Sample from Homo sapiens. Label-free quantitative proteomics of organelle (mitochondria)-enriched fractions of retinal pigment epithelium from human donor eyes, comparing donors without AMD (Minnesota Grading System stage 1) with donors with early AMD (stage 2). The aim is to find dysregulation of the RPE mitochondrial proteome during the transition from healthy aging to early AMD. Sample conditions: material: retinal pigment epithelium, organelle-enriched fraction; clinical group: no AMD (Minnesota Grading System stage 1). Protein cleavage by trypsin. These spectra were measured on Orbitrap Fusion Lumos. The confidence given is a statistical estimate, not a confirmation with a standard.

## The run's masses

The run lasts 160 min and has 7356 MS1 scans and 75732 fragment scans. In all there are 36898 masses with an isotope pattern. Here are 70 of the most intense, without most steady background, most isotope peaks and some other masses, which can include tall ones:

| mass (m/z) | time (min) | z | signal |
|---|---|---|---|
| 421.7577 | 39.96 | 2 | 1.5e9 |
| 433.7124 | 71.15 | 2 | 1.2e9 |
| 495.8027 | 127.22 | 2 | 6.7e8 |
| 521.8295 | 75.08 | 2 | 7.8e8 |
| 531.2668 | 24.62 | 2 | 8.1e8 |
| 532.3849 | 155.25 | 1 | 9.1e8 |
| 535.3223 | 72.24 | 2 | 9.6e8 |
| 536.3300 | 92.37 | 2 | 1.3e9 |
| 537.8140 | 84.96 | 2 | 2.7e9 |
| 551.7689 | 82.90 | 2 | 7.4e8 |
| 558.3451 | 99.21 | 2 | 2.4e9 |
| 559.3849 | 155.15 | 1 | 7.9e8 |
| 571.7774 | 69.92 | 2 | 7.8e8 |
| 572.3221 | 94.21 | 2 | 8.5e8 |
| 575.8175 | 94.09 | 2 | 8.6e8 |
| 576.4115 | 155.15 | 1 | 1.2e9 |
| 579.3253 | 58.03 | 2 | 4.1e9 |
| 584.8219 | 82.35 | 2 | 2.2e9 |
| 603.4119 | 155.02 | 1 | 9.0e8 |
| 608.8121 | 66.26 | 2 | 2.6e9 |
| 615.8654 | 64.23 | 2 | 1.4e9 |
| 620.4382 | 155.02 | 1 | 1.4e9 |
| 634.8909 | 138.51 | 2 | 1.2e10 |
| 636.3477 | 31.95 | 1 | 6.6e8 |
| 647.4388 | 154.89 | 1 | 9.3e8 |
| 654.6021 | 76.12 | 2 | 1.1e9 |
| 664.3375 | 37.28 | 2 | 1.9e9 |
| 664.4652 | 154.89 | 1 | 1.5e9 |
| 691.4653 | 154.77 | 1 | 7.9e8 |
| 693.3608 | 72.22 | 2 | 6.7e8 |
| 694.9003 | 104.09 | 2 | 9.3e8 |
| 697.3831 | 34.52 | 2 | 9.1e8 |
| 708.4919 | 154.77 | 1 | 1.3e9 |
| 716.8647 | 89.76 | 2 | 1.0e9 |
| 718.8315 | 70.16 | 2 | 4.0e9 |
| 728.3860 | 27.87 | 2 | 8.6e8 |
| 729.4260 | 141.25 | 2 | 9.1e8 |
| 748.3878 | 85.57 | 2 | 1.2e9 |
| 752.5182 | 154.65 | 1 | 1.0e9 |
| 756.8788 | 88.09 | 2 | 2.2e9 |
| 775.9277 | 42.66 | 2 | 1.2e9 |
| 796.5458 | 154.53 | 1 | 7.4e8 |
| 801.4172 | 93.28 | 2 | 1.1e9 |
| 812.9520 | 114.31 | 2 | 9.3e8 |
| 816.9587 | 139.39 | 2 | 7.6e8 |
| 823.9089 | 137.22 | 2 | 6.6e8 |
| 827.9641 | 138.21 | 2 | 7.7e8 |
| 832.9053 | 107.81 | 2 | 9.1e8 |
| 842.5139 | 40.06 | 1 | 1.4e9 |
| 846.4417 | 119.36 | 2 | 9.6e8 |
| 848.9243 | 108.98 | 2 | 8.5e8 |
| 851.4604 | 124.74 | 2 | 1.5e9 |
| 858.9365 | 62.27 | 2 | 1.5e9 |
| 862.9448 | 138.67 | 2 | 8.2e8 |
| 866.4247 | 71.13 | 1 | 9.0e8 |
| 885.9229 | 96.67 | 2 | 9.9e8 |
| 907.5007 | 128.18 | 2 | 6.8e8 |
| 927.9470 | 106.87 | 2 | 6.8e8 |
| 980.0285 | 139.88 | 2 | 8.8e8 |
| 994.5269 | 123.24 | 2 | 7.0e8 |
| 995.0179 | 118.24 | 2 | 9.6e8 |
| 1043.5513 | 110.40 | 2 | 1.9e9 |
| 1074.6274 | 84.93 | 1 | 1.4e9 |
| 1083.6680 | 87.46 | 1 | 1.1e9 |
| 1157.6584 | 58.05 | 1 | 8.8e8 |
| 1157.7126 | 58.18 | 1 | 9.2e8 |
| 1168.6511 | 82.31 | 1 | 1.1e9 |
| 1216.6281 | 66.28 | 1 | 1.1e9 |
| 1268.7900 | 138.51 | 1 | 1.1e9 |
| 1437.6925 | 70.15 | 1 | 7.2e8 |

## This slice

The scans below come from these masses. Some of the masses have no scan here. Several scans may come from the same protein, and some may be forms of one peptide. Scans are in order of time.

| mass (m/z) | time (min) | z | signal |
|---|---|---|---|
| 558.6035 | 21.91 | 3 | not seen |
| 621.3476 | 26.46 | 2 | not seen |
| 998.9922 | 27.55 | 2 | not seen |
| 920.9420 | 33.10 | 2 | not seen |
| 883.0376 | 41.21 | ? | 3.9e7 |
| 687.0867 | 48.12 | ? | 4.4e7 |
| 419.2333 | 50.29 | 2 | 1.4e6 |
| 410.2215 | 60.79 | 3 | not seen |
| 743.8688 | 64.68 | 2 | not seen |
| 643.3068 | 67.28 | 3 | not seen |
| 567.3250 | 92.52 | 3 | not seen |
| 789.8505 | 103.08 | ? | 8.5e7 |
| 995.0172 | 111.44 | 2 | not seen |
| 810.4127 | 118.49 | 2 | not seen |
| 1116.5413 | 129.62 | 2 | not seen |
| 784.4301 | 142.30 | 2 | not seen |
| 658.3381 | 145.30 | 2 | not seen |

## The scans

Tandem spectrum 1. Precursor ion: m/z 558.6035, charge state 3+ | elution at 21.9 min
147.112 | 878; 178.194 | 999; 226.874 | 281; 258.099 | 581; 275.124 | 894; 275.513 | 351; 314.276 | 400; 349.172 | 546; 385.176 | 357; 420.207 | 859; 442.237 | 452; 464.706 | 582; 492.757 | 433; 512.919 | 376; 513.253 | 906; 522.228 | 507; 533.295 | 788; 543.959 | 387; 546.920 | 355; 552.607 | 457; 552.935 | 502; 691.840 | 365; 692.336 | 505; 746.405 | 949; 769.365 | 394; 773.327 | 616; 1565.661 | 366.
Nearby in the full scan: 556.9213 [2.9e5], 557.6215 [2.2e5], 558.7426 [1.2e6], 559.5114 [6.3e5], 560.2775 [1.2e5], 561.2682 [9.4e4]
Leading candidate: HHQASETHNVIASDK
P(correct): 99%
Matched peaks: {"y1": 147.11, "b2": 275.12, "y3": 349.17, "b3-H2O": 385.18, "y4": 420.21, "y8 2+": 442.24, "b8 2+": 464.71, "y9 2+": 492.76, "y14 3+": 512.92, "y5": 533.30, "precursor-H2O 3+": 552.61, "precursor-NH3 3+": 552.94, "y13-NH3 2+": 691.84, "y13-NH3 2+ 13C": 692.34, "y7": 746.41, "b7-H2O": 773.33}

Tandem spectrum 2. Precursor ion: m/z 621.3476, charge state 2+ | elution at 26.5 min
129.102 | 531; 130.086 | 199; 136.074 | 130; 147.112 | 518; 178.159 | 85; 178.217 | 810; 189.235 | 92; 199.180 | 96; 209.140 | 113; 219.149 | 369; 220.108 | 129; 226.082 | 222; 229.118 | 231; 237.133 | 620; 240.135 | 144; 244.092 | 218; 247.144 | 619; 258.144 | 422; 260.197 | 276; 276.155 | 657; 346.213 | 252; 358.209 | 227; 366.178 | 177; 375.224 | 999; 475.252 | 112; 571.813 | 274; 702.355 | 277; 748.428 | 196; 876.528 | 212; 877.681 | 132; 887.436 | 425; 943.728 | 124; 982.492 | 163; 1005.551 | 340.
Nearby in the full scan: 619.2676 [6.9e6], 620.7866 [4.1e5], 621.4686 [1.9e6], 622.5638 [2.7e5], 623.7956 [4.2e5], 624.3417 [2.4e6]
Leading candidate: VHEKPYVELK
P(correct): 99%
Matched peaks: {"y1-H2O": 129.10, "y1-NH3": 130.09, "imm Y": 136.07, "y1": 147.11, "a2": 209.14, "b2": 237.13, "y2": 260.20, "b3": 366.18, "y9 2+": 571.81, "y6": 748.43, "y7": 876.53, "b8": 982.49, "y8": 1005.55}

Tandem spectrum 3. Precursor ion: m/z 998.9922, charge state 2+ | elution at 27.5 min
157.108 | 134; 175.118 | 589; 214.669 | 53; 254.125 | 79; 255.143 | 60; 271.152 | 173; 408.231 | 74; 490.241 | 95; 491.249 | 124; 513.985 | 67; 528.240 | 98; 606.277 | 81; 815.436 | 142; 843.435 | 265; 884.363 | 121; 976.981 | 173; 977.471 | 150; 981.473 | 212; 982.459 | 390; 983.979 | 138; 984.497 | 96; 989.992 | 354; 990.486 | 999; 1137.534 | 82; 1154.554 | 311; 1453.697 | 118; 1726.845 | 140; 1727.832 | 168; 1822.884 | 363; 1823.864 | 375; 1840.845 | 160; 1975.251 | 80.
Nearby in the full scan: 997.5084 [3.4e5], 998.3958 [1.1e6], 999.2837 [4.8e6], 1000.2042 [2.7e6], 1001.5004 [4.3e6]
Leading candidate: RNPSSSTLPGGGVQNPSADR
P(correct): 60%
Matched peaks: {"y1-H2O": 157.11, "y1": 175.12, "b2-NH3": 254.13, "b2": 271.15, "y5-NH3": 528.24, "a8": 815.44, "b8": 843.44, "y10-H2O": 982.46, "precursor-H2O 2+": 989.99, "precursor-NH3 2+": 990.49, "y12-NH3": 1137.53, "y12": 1154.55, "y18": 1726.85, "b19": 1822.88, "y19-NH3": 1823.86, "y19": 1840.85}

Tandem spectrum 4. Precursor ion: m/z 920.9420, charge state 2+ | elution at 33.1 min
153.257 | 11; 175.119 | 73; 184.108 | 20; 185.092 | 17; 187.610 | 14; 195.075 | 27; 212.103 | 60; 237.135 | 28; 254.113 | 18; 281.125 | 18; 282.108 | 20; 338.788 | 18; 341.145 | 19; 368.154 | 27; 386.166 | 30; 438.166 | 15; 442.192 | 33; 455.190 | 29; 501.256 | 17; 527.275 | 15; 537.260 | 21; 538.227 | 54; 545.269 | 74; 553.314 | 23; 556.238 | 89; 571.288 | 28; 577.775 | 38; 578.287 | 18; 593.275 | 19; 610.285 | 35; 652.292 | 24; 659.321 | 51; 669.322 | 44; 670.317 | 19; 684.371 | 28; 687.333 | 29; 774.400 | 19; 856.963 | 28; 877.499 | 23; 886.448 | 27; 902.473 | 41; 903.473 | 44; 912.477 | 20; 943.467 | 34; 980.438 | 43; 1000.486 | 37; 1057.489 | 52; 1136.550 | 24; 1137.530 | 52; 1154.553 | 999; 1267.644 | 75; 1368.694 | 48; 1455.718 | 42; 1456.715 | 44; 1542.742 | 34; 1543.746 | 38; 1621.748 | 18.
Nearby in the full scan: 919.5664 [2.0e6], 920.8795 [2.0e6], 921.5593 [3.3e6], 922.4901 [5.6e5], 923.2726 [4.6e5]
Leading candidate: NPSSSTLPGGGVQNPSADR
P(correct): 99%
Matched peaks: {"y1": 175.12, "a2": 184.11, "PS internal": 185.09, "b2-NH3": 195.08, "b2": 212.10, "b3-H2O": 281.13, "b3-NH3": 282.11, "b4-H2O": 368.15, "b4": 386.17, "b5-H2O": 455.19, "y5": 545.27, "b6-H2O": 556.24, "y12 2+": 577.78, "y6": 659.32, "b7-H2O": 669.32, "b7-NH3": 670.32, "b7": 687.33, "y8": 886.45, "y9": 943.47, "y10": 1000.49, "y11": 1057.49, "y12-H2O": 1136.55, "y12-NH3": 1137.53, "y12": 1154.55, "y13": 1267.64, "y14": 1368.69, "y15": 1455.72, "y15 13C": 1456.72, "y16": 1542.74, "y16 13C": 1543.75}

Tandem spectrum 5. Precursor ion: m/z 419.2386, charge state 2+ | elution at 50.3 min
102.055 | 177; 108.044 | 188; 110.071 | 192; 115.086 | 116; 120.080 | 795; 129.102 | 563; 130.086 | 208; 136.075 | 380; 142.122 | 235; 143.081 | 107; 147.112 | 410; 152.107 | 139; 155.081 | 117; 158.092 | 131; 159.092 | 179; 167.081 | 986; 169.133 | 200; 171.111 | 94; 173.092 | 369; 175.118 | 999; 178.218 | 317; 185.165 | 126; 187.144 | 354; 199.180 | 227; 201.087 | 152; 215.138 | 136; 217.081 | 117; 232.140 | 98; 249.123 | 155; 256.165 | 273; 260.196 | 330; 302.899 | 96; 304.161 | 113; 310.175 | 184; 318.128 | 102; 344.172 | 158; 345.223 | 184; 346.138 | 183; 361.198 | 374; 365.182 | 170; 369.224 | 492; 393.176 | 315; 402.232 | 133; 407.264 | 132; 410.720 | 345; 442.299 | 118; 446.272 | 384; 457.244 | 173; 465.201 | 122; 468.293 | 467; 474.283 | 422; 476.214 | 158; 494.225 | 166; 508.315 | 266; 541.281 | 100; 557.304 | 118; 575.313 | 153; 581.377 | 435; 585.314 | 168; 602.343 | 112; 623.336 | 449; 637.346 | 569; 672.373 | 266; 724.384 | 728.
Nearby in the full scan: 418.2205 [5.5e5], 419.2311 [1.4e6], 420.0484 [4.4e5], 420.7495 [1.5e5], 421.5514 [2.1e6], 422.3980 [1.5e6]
Leading candidate: LTDTFLK
P(correct): 99%
Matched peaks: {"imm F": 120.08, "y1-H2O": 129.10, "y1-NH3": 130.09, "y1": 147.11, "a2": 187.14, "b2": 215.14, "y2": 260.20, "TDT internal": 318.13, "y3": 407.26, "precursor-NH3 2+": 410.72, "y4": 508.32, "y5": 623.34, "y6": 724.38}

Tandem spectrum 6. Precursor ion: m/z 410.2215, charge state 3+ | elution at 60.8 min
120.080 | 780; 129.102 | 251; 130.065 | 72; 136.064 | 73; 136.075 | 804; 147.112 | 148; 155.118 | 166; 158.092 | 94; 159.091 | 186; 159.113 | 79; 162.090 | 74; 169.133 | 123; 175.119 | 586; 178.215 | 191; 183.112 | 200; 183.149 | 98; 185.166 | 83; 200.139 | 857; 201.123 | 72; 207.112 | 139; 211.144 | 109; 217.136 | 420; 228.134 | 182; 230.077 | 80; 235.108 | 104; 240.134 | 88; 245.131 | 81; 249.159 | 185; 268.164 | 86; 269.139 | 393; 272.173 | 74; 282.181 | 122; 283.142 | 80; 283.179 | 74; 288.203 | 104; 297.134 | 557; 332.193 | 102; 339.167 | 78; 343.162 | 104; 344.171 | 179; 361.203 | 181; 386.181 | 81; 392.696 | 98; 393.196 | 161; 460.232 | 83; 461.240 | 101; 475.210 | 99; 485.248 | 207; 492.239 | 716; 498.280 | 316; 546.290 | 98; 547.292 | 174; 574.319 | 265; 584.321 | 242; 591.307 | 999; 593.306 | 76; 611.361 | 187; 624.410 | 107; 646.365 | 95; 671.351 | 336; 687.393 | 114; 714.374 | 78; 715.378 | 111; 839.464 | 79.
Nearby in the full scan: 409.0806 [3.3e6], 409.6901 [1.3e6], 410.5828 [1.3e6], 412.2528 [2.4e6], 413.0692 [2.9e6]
Leading candidate: none found

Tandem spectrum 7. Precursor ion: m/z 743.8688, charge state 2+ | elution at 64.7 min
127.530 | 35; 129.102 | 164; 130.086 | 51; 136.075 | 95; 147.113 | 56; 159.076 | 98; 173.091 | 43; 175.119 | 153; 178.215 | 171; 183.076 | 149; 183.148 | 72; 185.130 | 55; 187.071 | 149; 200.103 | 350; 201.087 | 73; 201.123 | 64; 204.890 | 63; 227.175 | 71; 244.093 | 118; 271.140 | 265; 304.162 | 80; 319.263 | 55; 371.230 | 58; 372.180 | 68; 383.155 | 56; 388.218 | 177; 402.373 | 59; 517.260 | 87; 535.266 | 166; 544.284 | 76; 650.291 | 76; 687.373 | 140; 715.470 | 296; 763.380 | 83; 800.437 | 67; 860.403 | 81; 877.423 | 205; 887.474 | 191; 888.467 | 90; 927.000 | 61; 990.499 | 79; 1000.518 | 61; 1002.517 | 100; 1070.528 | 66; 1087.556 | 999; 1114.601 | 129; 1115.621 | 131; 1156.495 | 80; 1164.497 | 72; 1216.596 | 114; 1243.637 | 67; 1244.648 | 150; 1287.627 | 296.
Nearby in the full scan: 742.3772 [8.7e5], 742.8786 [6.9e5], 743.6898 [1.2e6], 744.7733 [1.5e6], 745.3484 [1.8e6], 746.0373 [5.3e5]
Leading candidate: AQAEPINLDSC[Carbamidomethyl]LR
P(correct): 99%
Matched peaks: {"AE-CO internal": 173.09, "y1": 175.12, "b2-NH3": 183.08, "b2": 200.10, "AE internal": 201.09, "b3": 271.14, "b4-NH3": 383.16, "y4-H2O": 517.26, "y4": 535.27, "y9 2+": 544.28, "y5": 650.29, "y6": 763.38, "y7-NH3": 860.40, "y7": 877.42, "y8": 990.50, "y9-NH3": 1070.53, "y9": 1087.56, "y10": 1216.60, "y11": 1287.63}

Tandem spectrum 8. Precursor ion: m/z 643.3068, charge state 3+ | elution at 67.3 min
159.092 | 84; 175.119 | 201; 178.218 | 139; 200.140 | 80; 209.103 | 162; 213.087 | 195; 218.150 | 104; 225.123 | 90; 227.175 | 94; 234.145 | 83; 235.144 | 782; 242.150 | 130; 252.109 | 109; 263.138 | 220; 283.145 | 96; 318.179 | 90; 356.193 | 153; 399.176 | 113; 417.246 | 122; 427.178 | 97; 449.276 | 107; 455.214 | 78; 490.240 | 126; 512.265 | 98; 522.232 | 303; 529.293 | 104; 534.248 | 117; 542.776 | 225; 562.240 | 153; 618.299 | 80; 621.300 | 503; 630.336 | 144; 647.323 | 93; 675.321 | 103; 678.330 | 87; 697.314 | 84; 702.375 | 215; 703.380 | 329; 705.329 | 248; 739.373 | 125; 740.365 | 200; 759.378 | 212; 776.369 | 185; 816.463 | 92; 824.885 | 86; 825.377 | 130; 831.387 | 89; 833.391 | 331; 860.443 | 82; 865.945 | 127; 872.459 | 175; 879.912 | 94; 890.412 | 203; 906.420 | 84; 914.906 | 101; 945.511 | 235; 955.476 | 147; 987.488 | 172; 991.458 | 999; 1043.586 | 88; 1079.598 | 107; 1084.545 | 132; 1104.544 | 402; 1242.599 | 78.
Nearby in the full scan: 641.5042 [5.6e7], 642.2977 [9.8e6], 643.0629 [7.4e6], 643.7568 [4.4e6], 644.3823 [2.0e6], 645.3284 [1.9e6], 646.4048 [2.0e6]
Leading candidate: VYYFNHITNASQWER
P(correct): 99%
Matched peaks: {"imm W": 159.09, "y1": 175.12, "a2": 235.14, "NH internal": 252.11, "b2": 263.14, "FNH internal": 399.18, "y3": 490.24, "FNHI internal": 512.27, "YFNH internal": 562.24, "y4": 618.30, "y10 2+": 621.30, "y11 2+": 678.33, "y5": 705.33, "y6": 776.37, "y13-NH3 2+": 824.89, "y13 2+": 833.39, "y7": 890.41, "y14-NH3 2+": 906.42, "y8": 991.46, "y9": 1104.54}

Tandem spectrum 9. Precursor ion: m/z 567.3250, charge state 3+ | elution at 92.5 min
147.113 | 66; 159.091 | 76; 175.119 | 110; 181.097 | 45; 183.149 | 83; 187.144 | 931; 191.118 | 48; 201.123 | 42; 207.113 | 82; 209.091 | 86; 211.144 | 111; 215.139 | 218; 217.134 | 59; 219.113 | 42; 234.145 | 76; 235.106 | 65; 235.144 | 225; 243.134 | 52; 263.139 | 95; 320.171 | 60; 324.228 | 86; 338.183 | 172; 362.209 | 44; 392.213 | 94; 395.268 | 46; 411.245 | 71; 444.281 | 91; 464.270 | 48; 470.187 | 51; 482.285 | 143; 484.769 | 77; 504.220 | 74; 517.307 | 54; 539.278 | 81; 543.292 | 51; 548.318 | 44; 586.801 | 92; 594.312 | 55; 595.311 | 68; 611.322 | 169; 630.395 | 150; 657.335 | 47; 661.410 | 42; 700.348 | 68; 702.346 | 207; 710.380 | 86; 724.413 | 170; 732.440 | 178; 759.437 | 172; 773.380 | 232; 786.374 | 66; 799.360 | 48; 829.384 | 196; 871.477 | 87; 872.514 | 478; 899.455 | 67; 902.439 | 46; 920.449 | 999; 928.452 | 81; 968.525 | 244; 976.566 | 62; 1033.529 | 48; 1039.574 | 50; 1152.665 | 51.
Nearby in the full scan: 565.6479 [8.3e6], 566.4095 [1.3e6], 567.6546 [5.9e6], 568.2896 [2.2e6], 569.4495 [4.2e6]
Leading candidate: SLHPLLAPFLEAHVR
P(correct): 99%
Matched peaks: {"y1": 175.12, "b2": 201.12, "b3-H2O": 320.17, "PLL internal": 324.23, "b3": 338.18, "PLLA internal": 395.27, "y3": 411.25, "y4-H2O": 464.27, "y4": 482.29, "y8 2+": 484.77, "b5": 548.32, "y5": 611.32, "b6": 661.41, "y6": 724.41, "b7": 732.44, "y7": 871.48, "y8": 968.53, "b9": 976.57, "y9": 1039.57, "y10": 1152.67}
Likely interfering peptide: TIFAYFTGSK/2 at m/z 567.79, with y1 147.11, b2 215.14, y2 234.15, b3 362.21, y4 392.21, y5 539.28, y6 702.35, y7 773.38, y8 920.45, y9 1033.53

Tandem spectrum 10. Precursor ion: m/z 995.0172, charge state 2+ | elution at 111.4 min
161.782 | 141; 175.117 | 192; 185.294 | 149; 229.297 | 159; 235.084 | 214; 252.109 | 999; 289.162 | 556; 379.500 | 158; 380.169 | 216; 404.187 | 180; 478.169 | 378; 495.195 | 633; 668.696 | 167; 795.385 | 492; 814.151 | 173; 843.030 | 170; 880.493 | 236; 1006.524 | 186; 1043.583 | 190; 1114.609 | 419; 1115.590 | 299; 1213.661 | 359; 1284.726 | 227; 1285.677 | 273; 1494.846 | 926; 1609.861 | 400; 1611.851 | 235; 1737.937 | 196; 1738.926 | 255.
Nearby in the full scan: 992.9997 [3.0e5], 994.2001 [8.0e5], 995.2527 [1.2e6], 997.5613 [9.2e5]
Leading candidate: NHQDPLAVAYHLIIDNR
P(correct): 99%
Matched peaks: {"y1": 175.12, "b2-NH3": 235.08, "b2": 252.11, "y2": 289.16, "b3": 380.17, "y3": 404.19, "b4-NH3": 478.17, "b4": 495.20, "y7": 880.49, "y8": 1043.58, "y9": 1114.61, "y10": 1213.66, "y11": 1284.73, "y13": 1494.85, "y14": 1609.86, "y15": 1737.94}

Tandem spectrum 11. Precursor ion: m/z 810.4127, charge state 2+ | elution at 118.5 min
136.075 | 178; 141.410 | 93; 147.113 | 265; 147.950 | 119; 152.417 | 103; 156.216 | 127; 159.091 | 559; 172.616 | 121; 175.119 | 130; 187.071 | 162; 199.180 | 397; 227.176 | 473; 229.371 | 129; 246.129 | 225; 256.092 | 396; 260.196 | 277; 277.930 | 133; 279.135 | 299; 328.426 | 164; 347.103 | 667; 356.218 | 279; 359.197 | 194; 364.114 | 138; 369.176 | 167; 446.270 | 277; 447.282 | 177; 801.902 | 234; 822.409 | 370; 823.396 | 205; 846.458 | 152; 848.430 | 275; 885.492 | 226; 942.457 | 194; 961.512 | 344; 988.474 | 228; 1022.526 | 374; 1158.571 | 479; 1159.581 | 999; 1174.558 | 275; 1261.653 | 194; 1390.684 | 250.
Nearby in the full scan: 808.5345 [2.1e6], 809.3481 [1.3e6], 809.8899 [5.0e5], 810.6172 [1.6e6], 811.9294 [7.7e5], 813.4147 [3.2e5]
Leading candidate: KTENWLSEWWLK
P(correct): 99%
Matched peaks: {"y1": 147.11, "imm W": 159.09, "y2": 260.20, "b3": 359.20, "y3": 446.27, "precursor-NH3 2+": 801.90, "y6": 848.43, "y7": 961.51, "b8": 988.47, "b9": 1174.56, "y9": 1261.65, "y10": 1390.68}

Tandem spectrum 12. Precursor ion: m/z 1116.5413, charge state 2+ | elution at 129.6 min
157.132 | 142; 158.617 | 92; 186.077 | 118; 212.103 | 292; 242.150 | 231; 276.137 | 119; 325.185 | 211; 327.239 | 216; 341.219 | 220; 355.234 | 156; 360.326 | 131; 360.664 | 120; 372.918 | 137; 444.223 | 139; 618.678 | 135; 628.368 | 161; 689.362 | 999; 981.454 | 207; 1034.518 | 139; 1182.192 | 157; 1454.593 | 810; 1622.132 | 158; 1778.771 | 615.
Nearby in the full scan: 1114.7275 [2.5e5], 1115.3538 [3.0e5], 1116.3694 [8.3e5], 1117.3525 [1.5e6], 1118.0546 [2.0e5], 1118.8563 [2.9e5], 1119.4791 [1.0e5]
Leading candidate: ALGIVPNLPC[Carbamidomethyl]TDNVAFDMER
P(correct): 90%
Matched peaks: {"a2": 157.13, "b3": 242.15, "PNL internal": 325.19, "a4": 327.24, "b4": 355.23, "y8": 981.45, "y12": 1454.59, "y15": 1778.77}

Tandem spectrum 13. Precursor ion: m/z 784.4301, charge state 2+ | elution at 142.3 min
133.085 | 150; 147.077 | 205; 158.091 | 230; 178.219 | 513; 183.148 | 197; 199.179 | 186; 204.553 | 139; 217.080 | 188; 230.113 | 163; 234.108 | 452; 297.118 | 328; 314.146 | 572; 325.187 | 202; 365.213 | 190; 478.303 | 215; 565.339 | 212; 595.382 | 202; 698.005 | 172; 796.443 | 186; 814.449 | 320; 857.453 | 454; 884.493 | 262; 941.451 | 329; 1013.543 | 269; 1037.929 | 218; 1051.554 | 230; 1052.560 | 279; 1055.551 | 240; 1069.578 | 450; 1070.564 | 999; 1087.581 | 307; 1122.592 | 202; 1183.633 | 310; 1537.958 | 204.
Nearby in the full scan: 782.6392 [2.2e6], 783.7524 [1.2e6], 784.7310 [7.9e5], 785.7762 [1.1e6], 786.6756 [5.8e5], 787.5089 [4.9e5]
Leading candidate: LPAFSPLMPPAVISQ
P(correct): 90%
Matched peaks: {"y1": 147.08, "a2": 183.15, "y2-NH3": 217.08, "y2": 234.11, "b8": 857.45, "b10": 1051.55, "y10": 1052.56, "b11": 1122.59}

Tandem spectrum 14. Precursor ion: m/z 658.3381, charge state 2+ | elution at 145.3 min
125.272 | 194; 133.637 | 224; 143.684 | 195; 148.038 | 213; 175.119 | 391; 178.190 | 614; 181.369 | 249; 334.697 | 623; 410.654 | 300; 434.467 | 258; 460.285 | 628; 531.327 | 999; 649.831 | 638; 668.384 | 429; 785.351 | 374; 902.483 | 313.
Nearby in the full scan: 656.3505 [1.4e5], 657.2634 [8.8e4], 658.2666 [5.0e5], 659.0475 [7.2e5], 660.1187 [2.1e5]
Leading candidate: REGAQNEVEKR
P(correct): 90%
Matched peaks: {"y1": 175.12, "y4": 531.33, "precursor-NH3 2+": 649.83, "b7": 785.35, "y7": 902.48}

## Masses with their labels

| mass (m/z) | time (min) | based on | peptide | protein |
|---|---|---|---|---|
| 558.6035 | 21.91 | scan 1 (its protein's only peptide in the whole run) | HHQASETHNVIASDK | SLC39A9 (rests on one peptide) |
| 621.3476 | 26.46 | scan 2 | VHEKPYVELK | USP32 (or a close relative) |
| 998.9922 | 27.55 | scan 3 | RNPSSSTLPGGGVQNPSADR (uncertain) | GGA2, if the peptide is right |
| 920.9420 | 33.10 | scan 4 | NPSSSTLPGGGVQNPSADR | GGA2 |
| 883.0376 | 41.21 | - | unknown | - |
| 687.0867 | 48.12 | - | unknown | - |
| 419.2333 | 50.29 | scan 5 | LTDTFLK | TRAPPC13 |
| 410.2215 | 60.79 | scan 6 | unknown | - |
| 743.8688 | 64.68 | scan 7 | AQAEPINLDSC[Carbamidomethyl]LR | USP32 (or a close relative) |
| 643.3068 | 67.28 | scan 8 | VYYFNHITNASQWER | PIN1 |
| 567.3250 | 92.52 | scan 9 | SLHPLLAPFLEAHVR | SNX21 |
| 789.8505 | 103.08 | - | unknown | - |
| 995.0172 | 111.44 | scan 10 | NHQDPLAVAYHLIIDNR | PRKAA1 |
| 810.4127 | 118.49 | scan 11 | KTENWLSEWWLK | CRAT |
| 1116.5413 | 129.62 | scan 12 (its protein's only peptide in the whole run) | ALGIVPNLPC[Carbamidomethyl]TDNVAFDMER | RNF130 (rests on one peptide) |
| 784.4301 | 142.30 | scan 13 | LPAFSPLMPPAVISQ | GGA2 |
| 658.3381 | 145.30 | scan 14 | REGAQNEVEKR | AFG2A |

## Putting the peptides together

- Scans 2 and 7: 2 peptides of Ubiquitin carboxyl-terminal hydrolase 32 (USP32, Q8NFA0). These scans cover residues 844-853 and 1228-1240 of its 1604 residues. Each could also come from a close relative.
- Scans 4 and 13: 2 peptides of ADP-ribosylation factor-binding protein GGA2 (GGA2, Q9UJY4). These scans cover residues 398-416 and 554-568 of its 613 residues. Scan 3 may belong here too.